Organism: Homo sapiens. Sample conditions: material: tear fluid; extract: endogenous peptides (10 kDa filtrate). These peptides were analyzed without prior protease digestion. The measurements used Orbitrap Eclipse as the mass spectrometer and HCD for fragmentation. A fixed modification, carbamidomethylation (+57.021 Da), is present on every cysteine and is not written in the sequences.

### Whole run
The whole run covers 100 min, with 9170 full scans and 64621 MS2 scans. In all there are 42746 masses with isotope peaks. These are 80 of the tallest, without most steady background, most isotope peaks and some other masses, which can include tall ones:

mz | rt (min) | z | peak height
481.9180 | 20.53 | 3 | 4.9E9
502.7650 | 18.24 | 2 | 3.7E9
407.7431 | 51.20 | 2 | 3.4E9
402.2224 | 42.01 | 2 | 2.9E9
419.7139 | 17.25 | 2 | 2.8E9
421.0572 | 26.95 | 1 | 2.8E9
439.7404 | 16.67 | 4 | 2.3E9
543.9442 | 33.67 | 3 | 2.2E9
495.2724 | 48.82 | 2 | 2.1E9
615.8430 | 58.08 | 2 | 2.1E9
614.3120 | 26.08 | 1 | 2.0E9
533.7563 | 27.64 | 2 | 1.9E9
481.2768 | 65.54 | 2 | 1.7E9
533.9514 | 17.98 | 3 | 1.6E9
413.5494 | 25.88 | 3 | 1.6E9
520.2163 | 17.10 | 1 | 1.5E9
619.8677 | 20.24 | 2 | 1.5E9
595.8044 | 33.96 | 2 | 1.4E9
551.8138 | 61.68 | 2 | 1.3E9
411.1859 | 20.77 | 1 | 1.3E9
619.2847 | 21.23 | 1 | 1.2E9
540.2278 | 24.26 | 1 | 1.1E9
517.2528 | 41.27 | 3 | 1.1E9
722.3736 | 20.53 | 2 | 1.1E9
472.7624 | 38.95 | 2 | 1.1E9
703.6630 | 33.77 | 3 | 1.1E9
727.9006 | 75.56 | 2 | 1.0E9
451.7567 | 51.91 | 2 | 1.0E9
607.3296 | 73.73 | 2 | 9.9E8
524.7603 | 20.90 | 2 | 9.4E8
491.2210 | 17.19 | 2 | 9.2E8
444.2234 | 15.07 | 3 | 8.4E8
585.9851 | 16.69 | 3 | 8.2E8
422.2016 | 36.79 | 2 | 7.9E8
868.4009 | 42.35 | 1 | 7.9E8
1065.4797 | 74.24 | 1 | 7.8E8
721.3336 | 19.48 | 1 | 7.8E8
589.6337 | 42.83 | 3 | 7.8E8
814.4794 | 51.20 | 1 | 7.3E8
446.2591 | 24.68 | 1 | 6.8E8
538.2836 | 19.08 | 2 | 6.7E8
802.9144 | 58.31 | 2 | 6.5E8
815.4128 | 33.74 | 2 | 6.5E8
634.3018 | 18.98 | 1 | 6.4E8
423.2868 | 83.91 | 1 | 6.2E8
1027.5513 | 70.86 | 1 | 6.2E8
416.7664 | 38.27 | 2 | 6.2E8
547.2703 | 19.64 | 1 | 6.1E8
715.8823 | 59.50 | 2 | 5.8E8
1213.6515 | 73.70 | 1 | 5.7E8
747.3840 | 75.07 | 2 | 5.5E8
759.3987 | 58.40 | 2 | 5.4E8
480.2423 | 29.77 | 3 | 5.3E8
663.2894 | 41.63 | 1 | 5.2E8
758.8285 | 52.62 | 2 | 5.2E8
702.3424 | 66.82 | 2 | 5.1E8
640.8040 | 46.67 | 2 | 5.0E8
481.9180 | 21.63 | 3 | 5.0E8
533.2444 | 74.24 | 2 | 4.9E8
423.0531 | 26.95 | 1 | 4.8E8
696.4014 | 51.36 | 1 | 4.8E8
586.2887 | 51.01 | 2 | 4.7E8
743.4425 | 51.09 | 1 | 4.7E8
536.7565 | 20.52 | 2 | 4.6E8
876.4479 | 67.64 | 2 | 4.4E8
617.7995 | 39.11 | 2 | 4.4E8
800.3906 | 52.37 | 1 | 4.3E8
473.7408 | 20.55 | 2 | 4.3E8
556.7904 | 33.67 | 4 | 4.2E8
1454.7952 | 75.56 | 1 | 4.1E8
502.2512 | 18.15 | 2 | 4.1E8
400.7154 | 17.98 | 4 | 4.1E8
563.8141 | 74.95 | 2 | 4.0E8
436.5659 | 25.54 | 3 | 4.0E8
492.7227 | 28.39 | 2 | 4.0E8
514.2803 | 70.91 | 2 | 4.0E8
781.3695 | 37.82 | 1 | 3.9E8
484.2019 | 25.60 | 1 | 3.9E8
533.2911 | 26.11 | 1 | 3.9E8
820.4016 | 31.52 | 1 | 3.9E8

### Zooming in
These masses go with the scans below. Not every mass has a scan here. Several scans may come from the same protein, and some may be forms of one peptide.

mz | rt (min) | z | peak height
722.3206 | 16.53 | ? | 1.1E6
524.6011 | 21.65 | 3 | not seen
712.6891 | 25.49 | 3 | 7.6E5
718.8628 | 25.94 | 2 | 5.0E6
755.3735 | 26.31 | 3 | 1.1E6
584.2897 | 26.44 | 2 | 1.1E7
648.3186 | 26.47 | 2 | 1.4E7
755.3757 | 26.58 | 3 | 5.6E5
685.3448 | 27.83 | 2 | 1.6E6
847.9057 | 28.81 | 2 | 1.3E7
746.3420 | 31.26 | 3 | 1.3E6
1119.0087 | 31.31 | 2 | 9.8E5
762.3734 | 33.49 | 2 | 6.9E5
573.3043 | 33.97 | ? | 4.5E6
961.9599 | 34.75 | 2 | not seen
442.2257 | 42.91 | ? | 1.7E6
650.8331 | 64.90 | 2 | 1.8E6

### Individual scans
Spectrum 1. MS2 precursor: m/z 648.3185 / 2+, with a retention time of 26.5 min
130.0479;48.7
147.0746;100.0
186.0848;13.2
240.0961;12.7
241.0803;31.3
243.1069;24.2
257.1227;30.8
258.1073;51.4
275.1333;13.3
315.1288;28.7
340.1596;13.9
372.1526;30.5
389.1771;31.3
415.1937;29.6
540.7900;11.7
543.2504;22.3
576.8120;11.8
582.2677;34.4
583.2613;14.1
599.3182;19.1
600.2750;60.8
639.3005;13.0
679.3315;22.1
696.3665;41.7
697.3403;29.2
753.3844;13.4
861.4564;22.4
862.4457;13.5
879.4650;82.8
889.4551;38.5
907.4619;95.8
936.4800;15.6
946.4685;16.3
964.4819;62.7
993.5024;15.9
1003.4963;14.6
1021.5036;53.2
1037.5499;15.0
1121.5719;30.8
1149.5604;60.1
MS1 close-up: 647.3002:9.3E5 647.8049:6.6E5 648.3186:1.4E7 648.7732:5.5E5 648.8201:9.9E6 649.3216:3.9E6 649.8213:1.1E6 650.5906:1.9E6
Fragment annotation:
- 147.0746: y1+
- 275.1333: y2+
- 389.1771: y4+
- 599.3182: y6+
- 696.3665: y7+
- 753.3844: y8+
- 1037.5499: y10+
- 415.1937: b3+
- 543.2504: b4+
- 600.2750: b5+
- 907.4619: b8+
- 964.4819: b9+
- 1021.5036: b10+
- 1149.5604: b11+
- 130.0479: y1-NH3+
- 257.1227: y2-H2O+
- 258.1073: y2-NH3+
- 315.1288: y3-NH3+
- 372.1526: y4-NH3+
- 679.3315: y7-NH3+
- 241.0803: b2-H2O+
- 582.2677: b5-H2O+
- 340.1596: b6-H2O++
- 889.4551: b8-H2O+
- 946.4685: b9-H2O+
- 1003.4963: b10-H2O+
- 879.4650: a8+
- 993.5024: a10+
- 1121.5719: a11+
- 186.0848: QG internal
- 243.1069: GGQ internal
Suggested sequence: EERQGPPLGGQQ (0.99)
Protein: Salivary acidic proline-rich phosphoprotein 1/2 (PRH1, P02810)

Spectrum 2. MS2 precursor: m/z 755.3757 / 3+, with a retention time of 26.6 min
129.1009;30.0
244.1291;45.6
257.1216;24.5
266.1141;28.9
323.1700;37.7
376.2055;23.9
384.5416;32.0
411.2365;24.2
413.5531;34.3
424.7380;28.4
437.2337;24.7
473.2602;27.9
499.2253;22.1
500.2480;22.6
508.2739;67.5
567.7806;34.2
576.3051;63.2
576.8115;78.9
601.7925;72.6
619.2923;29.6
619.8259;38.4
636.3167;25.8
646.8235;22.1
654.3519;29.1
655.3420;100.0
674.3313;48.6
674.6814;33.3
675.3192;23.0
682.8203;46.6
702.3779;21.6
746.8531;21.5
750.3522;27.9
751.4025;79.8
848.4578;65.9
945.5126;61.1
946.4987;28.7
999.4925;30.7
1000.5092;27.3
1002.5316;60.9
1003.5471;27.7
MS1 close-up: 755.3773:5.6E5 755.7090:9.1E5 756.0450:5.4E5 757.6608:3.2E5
Fragment annotation:
- 244.1291: y2+
- 654.3519: y6+
- 751.4025: y7+
- 376.2055: y7++
- 848.4578: y8+
- 424.7380: y8++
- 945.5126: y9+
- 473.2602: y9++
- 1002.5316: y10+
- 636.3167: b6+
- 750.3522: b8+
- 411.2365: y4-H2O+
- 266.1141: b3-NH3+
- 619.2923: b6-NH3+
- 675.3192: b7-H2O+
- 323.1700: PPQ internal
Suggested sequence: QGPPQQGGQQQQGPPPPQGKPQ (0.90)
Protein: Salivary acidic proline-rich phosphoprotein 1/2 (PRH1, P02810)

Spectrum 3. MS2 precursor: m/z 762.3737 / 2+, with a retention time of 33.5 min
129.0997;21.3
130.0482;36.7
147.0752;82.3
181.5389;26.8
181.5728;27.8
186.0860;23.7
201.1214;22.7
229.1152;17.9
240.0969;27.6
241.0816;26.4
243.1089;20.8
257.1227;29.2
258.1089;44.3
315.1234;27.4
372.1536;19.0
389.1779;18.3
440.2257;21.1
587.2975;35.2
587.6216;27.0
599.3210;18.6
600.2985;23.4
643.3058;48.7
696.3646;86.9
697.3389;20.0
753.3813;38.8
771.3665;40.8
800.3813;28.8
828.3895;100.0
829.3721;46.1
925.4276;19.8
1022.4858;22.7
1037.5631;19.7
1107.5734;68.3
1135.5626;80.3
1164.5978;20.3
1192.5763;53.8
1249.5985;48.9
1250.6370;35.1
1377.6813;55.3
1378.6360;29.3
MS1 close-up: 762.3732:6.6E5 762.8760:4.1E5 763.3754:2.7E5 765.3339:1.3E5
Relative to scan 1, the neutral mass is about 228.11 Da heavier. The peaks in common include scan 1's y1+, y4+, y6+, y7+, y8+ and y10+. Shifted by that mass: that scan's b3+ to 643.3058 (b5+ here), b4+ to 771.3665 (b6+ here), b5+ to 828.3895 (b7+ here), b8+ to 1135.5626 (b10+ here), b9+ to 1192.5763 (b11+ here).
Fragment annotation:
- 147.0752: y1+
- 389.1779: y4+
- 599.3210: y6+
- 696.3646: y7+
- 753.3813: y8+
- 1037.5631: y10+
- 229.1152: b2+
- 643.3058: b5+
- 771.3665: b6+
- 828.3895: b7+
- 925.4276: b8+
- 1022.4858: b9+
- 1135.5626: b10+
- 1192.5763: b11+
- 1249.5985: b12+
- 1377.6813: b13+
- 130.0482: y1-NH3+
- 257.1227: y2-H2O+
- 258.1089: y2-NH3+
- 372.1536: y4-NH3+
- 201.1214: a2+
- 800.3813: a7+
- 1107.5734: a10+
- 1164.5978: a11+
- 186.0860: QG internal
- 243.1089: GGQ internal
Suggested sequence: IDEERQGPPLGGQQ (0.99)
Protein: Salivary acidic proline-rich phosphoprotein 1/2 (PRH1, P02810)

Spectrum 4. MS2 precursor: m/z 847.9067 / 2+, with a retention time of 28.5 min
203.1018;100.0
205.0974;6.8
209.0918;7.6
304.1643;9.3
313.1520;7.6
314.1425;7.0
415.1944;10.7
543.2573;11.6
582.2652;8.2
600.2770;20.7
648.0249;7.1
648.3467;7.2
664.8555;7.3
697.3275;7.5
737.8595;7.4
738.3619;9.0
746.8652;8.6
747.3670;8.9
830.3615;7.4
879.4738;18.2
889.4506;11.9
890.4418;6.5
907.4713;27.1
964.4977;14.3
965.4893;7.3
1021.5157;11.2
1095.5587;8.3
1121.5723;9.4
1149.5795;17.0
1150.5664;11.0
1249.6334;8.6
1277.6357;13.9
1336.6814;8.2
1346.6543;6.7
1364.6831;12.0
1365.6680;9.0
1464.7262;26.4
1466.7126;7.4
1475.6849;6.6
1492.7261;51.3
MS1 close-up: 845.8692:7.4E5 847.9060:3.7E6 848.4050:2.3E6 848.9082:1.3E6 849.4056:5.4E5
Compared with scan 1, the neutral mass is about 399.18 Da heavier. Shared peaks include that scan's b3+, b4+, b5+, b8+, b9+, b10+ and b11+. Moved by the same mass: scan 1's y7+ to 1095.5587 (y11+ here).
Fragment annotation:
- 203.1018: y2+
- 1095.5587: y11+
- 415.1944: b3+
- 543.2573: b4+
- 600.2770: b5+
- 697.3275: b6+
- 907.4713: b8+
- 964.4977: b9+
- 1021.5157: b10+
- 1149.5795: b11+
- 1277.6357: b12+
- 1364.6831: b13+
- 1492.7261: b14+
- 746.8652: b14++
- 313.1520: y3-H2O+
- 314.1425: y3-NH3+
- 582.2652: b5-H2O+
- 889.4506: b8-H2O+
- 890.4418: b8-NH3+
- 1346.6543: b13-H2O+
- 1475.6849: b14-NH3+
- 737.8595: b14-H2O++
- 738.3619: b14-NH3++
- 879.4738: a8+
- 1121.5723: a11+
- 1249.6334: a12+
- 1464.7262: a14+
- 747.3670: b14++ iso1
Suggested sequence: EERQGPPLGGQQSQPS (0.99)
Protein: Salivary acidic proline-rich phosphoprotein 1/2 (PRH1, P02810)

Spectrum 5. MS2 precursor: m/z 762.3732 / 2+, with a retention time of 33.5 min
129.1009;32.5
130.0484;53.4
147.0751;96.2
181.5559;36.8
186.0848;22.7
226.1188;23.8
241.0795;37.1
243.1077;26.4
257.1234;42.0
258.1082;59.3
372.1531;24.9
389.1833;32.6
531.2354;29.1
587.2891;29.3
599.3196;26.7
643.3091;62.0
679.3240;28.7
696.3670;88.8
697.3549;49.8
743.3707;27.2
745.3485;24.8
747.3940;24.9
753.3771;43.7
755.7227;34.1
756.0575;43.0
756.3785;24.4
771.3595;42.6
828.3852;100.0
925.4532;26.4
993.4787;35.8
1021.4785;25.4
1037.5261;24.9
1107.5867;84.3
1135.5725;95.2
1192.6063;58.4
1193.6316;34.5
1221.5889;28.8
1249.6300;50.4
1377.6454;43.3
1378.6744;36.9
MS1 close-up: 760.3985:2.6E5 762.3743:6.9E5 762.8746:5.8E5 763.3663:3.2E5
Same precursor as scan 3 and at about the same time. Recurring here: scan 3's b6+, b7+, b10+, y1+, y4+, y6+, y7+ and y8+.
Fragment annotation:
- 147.0751: y1+
- 389.1833: y4+
- 599.3196: y6+
- 696.3670: y7+
- 753.3771: y8+
- 643.3091: b5+
- 771.3595: b6+
- 828.3852: b7+
- 925.4532: b8+
- 1135.5725: b10+
- 1192.6063: b11+
- 1249.6300: b12+
- 130.0484: y1-NH3+
- 257.1234: y2-H2O+
- 258.1082: y2-NH3+
- 372.1531: y4-NH3+
- 743.3707: a6+
- 1107.5867: a10+
- 243.1077: GGQ internal
Suggested sequence: IDEERQGPPLGGQQ (0.99)
Protein: Salivary acidic proline-rich phosphoprotein 1/2 (PRH1, P02810)

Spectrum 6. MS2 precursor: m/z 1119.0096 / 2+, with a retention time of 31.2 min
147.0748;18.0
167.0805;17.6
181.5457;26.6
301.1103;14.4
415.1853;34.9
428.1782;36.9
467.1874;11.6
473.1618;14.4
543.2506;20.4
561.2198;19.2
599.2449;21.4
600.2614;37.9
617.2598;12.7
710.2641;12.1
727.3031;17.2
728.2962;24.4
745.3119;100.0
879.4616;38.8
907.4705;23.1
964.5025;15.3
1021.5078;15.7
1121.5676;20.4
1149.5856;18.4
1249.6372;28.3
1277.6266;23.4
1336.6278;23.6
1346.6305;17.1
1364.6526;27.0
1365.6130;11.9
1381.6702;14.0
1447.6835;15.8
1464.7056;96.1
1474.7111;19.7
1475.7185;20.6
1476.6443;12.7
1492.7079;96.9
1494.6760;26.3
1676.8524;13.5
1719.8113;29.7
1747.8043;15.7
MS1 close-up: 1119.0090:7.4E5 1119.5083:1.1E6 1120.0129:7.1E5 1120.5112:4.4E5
Against scan 4, this peptide measures about 542.21 Da heavier. Recurring here: that scan's b3+, b4+, b8+, b9+, b10+, b11+, b12+ and b14+. Moved by the same mass: that scan's y2+ to 745.3119 (y8+ here).
Fragment annotation:
- 147.0748: y1+
- 561.2198: y6+
- 745.3119: y8+
- 415.1853: b3+
- 543.2506: b4+
- 907.4705: b8+
- 964.5025: b9+
- 1021.5078: b10+
- 1149.5856: b11+
- 1277.6266: b12+
- 1364.6526: b13+
- 1492.7079: b14+
- 1747.8043: b17+
- 301.1103: y3-NH3+
- 473.1618: y5-NH3+
- 727.3031: y8-H2O+
- 728.2962: y8-NH3+
- 1346.6305: b13-H2O+
- 1474.7111: b14-H2O+
- 879.4616: a8+
- 1121.5676: a11+
- 428.1782: PSAGD internal
- 1475.7185: b14-H2O+ iso1
Suggested sequence: EERQGPPLGGQQSQPSAGDGNQ (0.99)
Protein: Salivary acidic proline-rich phosphoprotein 1/2 (PRH1, P02810)

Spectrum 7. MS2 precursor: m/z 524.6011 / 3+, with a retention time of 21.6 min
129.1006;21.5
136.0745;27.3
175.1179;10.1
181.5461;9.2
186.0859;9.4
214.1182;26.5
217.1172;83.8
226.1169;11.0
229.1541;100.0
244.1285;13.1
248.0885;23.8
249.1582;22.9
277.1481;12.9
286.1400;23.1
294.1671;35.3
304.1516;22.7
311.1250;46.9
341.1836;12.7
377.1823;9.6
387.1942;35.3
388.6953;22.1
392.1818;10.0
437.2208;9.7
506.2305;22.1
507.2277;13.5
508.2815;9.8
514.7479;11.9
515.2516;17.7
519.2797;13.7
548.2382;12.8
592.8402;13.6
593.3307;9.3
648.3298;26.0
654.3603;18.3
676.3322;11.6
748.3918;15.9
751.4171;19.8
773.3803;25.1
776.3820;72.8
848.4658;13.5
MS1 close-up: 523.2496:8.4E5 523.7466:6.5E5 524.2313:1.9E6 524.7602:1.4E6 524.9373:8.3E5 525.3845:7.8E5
Compared with scan 2, the neutral mass is about 692.32 Da lighter. The peaks in common include scan 2's y2+, y6+, y7+ and y8+.
Fragment annotation:
- 244.1285: y2+
- 654.3603: y6+
- 751.4171: y7+
- 848.4658: y8+
- 186.0859: b2+
Suggested sequence: GQQQQGPPPPQGKPQ (0.90)
Protein: Salivary acidic proline-rich phosphoprotein 1/2 (PRH1, P02810)

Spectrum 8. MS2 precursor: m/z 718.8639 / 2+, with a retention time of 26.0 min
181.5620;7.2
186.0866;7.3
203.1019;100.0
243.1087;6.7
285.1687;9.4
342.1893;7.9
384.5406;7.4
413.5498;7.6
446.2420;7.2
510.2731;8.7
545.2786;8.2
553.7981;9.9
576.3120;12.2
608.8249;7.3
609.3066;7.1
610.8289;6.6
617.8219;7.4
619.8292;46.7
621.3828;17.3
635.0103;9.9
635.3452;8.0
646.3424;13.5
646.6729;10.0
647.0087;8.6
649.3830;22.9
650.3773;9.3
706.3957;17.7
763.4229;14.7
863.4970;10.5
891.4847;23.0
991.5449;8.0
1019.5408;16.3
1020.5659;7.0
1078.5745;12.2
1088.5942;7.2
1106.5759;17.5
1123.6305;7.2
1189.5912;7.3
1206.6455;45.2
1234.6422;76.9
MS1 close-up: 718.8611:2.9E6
Compared with scan 4, the neutral mass is about 258.09 Da lighter. The peaks in common include that scan's y2+. Moved by the same mass: scan 4's b4+ to 285.1687 (b2+ here), b5+ to 342.1893 (b3+ here), b8+ to 649.3830 (b6+ here), b9+ to 706.3957 (b7+ here), b10+ to 763.4229 (b8+ here).
Fragment annotation:
- 203.1019: y2+
- 285.1687: b2+
- 342.1893: b3+
- 649.3830: b6+
- 706.3957: b7+
- 763.4229: b8+
- 891.4847: b9+
- 446.2420: b9++
- 1019.5408: b10+
- 510.2731: b10++
- 1106.5759: b11+
- 553.7981: b11++
- 1234.6422: b12+
- 617.8219: b12++
- 545.2786: b11-NH3++
- 609.3066: b12-NH3++
- 621.3828: a6+
- 991.5449: a10+
- 1078.5745: a11+
- 1206.6455: a12+
- 186.0866: QG internal
- 243.1087: GGQ internal
Suggested sequence: RQGPPLGGQQSQPS (0.99)
Protein: Salivary acidic proline-rich phosphoprotein 1/2 (PRH1, P02810)

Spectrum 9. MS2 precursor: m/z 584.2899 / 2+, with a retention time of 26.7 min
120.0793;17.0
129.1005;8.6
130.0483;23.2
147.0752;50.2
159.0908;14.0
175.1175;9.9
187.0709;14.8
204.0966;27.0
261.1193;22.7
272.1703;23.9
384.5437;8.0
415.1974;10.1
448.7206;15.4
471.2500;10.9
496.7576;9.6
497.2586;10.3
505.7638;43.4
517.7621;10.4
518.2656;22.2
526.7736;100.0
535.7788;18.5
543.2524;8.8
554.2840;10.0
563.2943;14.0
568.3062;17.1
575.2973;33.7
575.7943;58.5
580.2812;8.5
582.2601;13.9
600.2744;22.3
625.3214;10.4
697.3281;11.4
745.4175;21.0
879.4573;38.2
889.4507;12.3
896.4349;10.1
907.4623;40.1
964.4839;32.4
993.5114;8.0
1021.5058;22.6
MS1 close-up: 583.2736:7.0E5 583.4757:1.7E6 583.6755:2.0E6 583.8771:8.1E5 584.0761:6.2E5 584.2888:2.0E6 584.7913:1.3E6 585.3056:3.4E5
Compared with scan 1, this peptide measures about 128.06 Da lighter. Recurring here: scan 1's b3+, b4+, b5+, b8+, b9+, b10+ and y1+. Shifted by that mass: scan 1's y4+ to 261.1193 (y3+ here), y6+ to 471.2500 (y5+ here), y7+ to 568.3062 (y6+ here), y8+ to 625.3214 (y7+ here).
Fragment annotation:
- 147.0752: y1+
- 204.0966: y2+
- 261.1193: y3+
- 471.2500: y5+
- 568.3062: y6+
- 625.3214: y7+
- 415.1974: b3+
- 543.2524: b4+
- 600.2744: b5+
- 697.3281: b6+
- 907.4623: b8+
- 964.4839: b9+
- 1021.5058: b10+
- 130.0483: y1-NH3+
- 187.0709: y2-NH3+
- 582.2601: b5-H2O+
- 889.4507: b8-H2O+
- 993.5114: a10+
- 575.2973: precursor-H2O++
Suggested sequence: EERQGPPLGGQ (0.99)
Protein: Salivary acidic proline-rich phosphoprotein 1/2 (PRH1, P02810)

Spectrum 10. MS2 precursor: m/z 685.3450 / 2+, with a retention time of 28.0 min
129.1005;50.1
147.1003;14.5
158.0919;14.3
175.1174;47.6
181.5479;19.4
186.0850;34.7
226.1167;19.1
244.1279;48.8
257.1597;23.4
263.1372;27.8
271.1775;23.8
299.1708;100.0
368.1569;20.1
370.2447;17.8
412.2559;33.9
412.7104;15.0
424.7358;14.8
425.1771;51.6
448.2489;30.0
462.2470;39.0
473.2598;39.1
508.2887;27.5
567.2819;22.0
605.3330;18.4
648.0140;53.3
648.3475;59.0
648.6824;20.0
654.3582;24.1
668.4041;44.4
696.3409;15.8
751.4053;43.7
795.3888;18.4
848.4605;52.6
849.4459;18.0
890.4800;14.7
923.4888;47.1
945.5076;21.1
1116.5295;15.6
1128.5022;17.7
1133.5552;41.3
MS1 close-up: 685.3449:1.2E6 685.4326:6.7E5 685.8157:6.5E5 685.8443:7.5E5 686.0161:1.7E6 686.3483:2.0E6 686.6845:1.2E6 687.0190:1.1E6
Relative to scan 7, this peptide measures about 202.11 Da lighter. Shared peaks include that scan's y2+, y6+, y7+ and y8+.
Fragment annotation:
- 244.1279: y2+
- 654.3582: y6+
- 751.4053: y7+
- 848.4605: y8+
- 424.7358: y8++
- 945.5076: y9+
- 473.2598: y9++
- 368.1569: b3+
- 425.1771: b4+
- 226.1167: y2-H2O+
- 795.3888: b8-H2O+
- 508.2887: PPQGK internal
Suggested sequence: (-17.03)-QQQGPPPPQGKPQ (0.99)
Protein: Salivary acidic proline-rich phosphoprotein 1/2 (PRH1, P02810)

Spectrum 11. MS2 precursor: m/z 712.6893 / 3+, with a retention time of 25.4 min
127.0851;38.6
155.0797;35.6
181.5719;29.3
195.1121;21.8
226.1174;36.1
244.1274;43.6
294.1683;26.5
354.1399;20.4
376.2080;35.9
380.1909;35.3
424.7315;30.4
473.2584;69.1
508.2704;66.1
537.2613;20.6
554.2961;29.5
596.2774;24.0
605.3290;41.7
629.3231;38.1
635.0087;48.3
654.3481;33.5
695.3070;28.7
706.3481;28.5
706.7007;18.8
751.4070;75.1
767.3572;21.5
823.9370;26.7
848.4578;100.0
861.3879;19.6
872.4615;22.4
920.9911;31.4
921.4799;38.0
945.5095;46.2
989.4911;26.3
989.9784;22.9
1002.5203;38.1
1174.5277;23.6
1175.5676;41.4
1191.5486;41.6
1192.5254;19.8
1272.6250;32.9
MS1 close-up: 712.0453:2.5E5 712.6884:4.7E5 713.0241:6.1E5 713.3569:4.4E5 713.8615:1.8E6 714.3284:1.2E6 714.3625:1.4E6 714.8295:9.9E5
Relative to scan 2, the neutral mass is about 128.06 Da lighter. Recurring here: that scan's y6+, y7+, y7++, y8+, y8++, y9+, y9++ and y10+.
Fragment annotation:
- 244.1274: y2+
- 654.3481: y6+
- 751.4070: y7+
- 376.2080: y7++
- 848.4578: y8+
- 424.7315: y8++
- 945.5095: y9+
- 473.2584: y9++
- 1002.5203: y10+
- 155.0797: b2+
- 380.1909: b4+
- 1191.5486: b12+
- 226.1174: y2-H2O+
- 861.3879: b9-NH3+
- 1174.5277: b12-NH3+
- 127.0851: a2+
- 195.1121: PP internal
- 596.2774: PQQGGQ internal
Suggested sequence: GPPQQGGQQQQGPPPPQGKPQ (0.90)
Protein: Salivary acidic proline-rich phosphoprotein 1/2 (PRH1, P02810)

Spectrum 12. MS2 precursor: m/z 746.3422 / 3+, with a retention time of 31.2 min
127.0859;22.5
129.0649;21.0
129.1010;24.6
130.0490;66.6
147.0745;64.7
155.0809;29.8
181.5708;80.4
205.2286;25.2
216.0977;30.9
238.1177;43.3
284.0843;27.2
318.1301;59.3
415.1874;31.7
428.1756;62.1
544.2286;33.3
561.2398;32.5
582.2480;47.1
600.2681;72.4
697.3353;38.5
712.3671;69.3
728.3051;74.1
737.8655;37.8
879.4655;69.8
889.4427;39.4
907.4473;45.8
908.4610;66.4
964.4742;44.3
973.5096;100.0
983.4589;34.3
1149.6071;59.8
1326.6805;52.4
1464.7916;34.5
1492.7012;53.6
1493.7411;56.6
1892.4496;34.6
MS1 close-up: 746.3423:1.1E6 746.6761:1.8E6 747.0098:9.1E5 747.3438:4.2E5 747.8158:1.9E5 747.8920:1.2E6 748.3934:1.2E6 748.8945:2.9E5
The same neutral mass as scan 6, in a different charge state and at about the same time. The peaks in common include scan 6's b3+, b14+ and y1+.
Fragment annotation:
- 147.0745: y1+
- 415.1874: b3+
- 600.2681: b5+
- 907.4473: b8+
- 964.4742: b9+
- 1492.7012: b14+
- 129.0649: y1-H2O+
- 130.0490: y1-NH3+
- 582.2480: b5-H2O+
- 889.4427: b8-H2O+
- 216.0977: SAG internal
- 428.1756: PSAGD internal
Suggested sequence: EERQGPPLGGQQSQPSAGDGNQ (0.90)
Protein: Salivary acidic proline-rich phosphoprotein 1/2 (PRH1, P02810)

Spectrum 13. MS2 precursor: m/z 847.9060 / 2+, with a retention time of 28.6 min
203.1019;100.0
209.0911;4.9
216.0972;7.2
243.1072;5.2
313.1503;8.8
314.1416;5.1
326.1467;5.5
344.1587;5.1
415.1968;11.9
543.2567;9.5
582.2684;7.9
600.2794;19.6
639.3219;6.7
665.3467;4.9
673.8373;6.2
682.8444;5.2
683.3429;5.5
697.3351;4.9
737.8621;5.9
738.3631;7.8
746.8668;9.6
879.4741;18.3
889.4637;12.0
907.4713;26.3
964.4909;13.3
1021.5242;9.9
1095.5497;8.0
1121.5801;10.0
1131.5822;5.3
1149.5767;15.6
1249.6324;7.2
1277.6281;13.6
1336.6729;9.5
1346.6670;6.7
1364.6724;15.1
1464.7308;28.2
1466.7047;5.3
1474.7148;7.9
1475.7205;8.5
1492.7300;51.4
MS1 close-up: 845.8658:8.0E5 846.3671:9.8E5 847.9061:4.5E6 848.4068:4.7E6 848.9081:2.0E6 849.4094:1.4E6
The same precursor as scan 4 and at about the same time. Shared peaks include that scan's b10+, b11+, b12+, b13+, b14+, b14++, y2+ and y11+.
Fragment annotation:
- 203.1019: y2+
- 1095.5497: y11+
- 415.1968: b3+
- 543.2567: b4+
- 600.2794: b5+
- 697.3351: b6+
- 907.4713: b8+
- 964.4909: b9+
- 1021.5242: b10+
- 1149.5767: b11+
- 1277.6281: b12+
- 639.3219: b12++
- 1364.6724: b13+
- 682.8444: b13++
- 1492.7300: b14+
- 746.8668: b14++
- 313.1503: y3-H2O+
- 314.1416: y3-NH3+
- 582.2684: b5-H2O+
- 889.4637: b8-H2O+
- 1346.6670: b13-H2O+
- 673.8373: b13-H2O++
- 1474.7148: b14-H2O+
- 1475.7205: b14-NH3+
- 737.8621: b14-H2O++
- 738.3631: b14-NH3++
- 879.4741: a8+
- 1121.5801: a11+
- 1249.6324: a12+
- 1336.6729: a13+
- 1464.7308: a14+
- 326.1467: QQS-H2O internal
- 344.1587: QQS internal
- 683.3429: b13++ iso1
Suggested sequence: EERQGPPLGGQQSQPS (0.99)
Protein: Salivary acidic proline-rich phosphoprotein 1/2 (PRH1, P02810)

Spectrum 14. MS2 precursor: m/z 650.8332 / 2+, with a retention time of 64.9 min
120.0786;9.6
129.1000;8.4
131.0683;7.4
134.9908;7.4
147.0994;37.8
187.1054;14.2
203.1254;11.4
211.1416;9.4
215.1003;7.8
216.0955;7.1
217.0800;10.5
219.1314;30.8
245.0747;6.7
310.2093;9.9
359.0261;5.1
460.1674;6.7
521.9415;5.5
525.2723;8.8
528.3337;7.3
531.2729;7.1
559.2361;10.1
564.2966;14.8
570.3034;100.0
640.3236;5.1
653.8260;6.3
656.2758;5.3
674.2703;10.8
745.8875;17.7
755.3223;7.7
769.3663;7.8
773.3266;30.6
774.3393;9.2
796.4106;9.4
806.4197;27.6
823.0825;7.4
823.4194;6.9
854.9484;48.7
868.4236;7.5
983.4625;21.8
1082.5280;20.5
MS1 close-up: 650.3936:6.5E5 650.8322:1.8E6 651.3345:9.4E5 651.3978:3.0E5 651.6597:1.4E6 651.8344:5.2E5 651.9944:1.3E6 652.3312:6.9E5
Fragment annotation:
- 219.1314: y2+
- 528.3337: y5+
- 215.1003: b2+
- 559.2361: b5+
- 674.2703: b6+
- 773.3266: b7+
- 983.4625: b9+
- 1082.5280: b10+
- 755.3223: b7-H2O+
- 187.1054: a2+
- 310.2093: VPL internal
- 460.1674: SQED internal
Suggested sequence: DVSQEDVPLVIS (0.99)
Protein: Salivary acidic proline-rich phosphoprotein 1/2 (PRH1, P02810)

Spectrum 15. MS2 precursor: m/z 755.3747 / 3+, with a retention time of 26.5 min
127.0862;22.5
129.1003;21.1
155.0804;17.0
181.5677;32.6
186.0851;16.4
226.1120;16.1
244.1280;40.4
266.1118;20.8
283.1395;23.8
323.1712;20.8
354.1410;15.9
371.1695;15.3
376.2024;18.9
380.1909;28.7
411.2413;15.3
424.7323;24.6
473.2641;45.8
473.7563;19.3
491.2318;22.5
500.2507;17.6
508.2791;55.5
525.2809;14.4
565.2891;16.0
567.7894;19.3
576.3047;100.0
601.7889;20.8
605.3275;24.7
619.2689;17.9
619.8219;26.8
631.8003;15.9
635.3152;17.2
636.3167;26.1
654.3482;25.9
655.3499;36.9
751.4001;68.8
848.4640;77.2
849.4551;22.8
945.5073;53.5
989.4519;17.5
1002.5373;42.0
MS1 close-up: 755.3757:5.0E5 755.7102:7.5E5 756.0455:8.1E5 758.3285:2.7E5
Same precursor as scan 2 and at about the same time. Shared peaks include scan 2's y6+, y7+, y7++, y8+, y8++, y9+, y9++ and y10+.
Fragment annotation:
- 244.1280: y2+
- 654.3482: y6+
- 751.4001: y7+
- 376.2024: y7++
- 848.4640: y8+
- 424.7323: y8++
- 945.5073: y9+
- 473.2641: y9++
- 1002.5373: y10+
- 186.0851: b2+
- 283.1395: b3+
- 380.1909: b4+
- 636.3167: b6+
- 266.1118: b3-NH3+
- 491.2318: b5-NH3+
- 619.2689: b6-NH3+
- 989.4519: b10-NH3+
- 127.0862: GP-CO internal
- 155.0804: GP internal
- 323.1712: PPQ internal
Suggested sequence: QGPPQQGGQQQQGPPPPQGKPQ (0.90)
Protein: Salivary acidic proline-rich phosphoprotein 1/2 (PRH1, P02810)

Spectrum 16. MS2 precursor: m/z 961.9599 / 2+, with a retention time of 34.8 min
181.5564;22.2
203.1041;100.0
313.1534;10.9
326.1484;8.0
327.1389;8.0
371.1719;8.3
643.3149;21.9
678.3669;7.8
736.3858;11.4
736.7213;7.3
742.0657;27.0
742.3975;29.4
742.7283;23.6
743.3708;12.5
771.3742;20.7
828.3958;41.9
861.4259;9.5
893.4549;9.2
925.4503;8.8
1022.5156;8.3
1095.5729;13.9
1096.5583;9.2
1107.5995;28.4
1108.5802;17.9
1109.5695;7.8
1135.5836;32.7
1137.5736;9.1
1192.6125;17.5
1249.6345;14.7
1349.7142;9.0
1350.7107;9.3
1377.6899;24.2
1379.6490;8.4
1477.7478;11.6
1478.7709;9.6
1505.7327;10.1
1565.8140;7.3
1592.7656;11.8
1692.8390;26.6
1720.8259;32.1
Relative to scan 4, this peptide measures about 228.11 Da heavier. The peaks in common include scan 4's y2+ and y11+. Moved by the same mass: scan 4's b3+ to 643.3149 (b5+ here), b4+ to 771.3742 (b6+ here), b5+ to 828.3958 (b7+ here), b6+ to 925.4503 (b8+ here), b8+ to 1135.5836 (b10+ here).
Fragment annotation:
- 203.1041: y2+
- 1095.5729: y11+
- 1565.8140: y15+
- 643.3149: b5+
- 771.3742: b6+
- 828.3958: b7+
- 925.4503: b8+
- 1022.5156: b9+
- 1135.5836: b10+
- 1192.6125: b11+
- 1249.6345: b12+
- 1377.6899: b13+
- 1505.7327: b14+
- 1592.7656: b15+
- 1720.8259: b16+
- 313.1534: y3-H2O+
- 1107.5995: a10+
- 1477.7478: a14+
- 1692.8390: a16+
- 371.1719: GGQQ internal
Suggested sequence: IDEERQGPPLGGQQSQPS (0.99)
Protein: Salivary acidic proline-rich phosphoprotein 1/2 (PRH1, P02810)

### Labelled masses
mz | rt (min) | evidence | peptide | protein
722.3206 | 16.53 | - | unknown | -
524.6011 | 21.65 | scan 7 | GQQQQGPPPPQGKPQ | PRH1
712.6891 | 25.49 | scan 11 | GPPQQGGQQQQGPPPPQGKPQ | PRH1
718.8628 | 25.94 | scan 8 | RQGPPLGGQQSQPS | PRH1
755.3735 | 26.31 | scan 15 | QGPPQQGGQQQQGPPPPQGKPQ | PRH1
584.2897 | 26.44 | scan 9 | EERQGPPLGGQ | PRH1
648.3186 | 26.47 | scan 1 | EERQGPPLGGQQ | PRH1
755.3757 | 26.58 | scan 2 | QGPPQQGGQQQQGPPPPQGKPQ | PRH1
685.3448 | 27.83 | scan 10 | (-17.03)-QQQGPPPPQGKPQ | PRH1
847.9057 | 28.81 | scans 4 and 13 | EERQGPPLGGQQSQPS | PRH1
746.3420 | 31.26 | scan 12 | EERQGPPLGGQQSQPSAGDGNQ | PRH1
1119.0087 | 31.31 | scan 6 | EERQGPPLGGQQSQPSAGDGNQ | PRH1
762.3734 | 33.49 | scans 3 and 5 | IDEERQGPPLGGQQ | PRH1
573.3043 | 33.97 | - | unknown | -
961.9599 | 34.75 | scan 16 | IDEERQGPPLGGQQSQPS | PRH1
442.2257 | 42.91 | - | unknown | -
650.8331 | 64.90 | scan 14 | DVSQEDVPLVIS | PRH1

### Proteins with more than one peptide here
- Scans 1, 2, 3, 4, 5, 6, 7, 8, 9, 10, 11, 12, 13, 14, 15 and 16: 12 peptides of Salivary acidic proline-rich phosphoprotein 1/2 (PRH1, P02810). These scans cover residues 22-33, 42-65 and 71-92 of its 166 residues.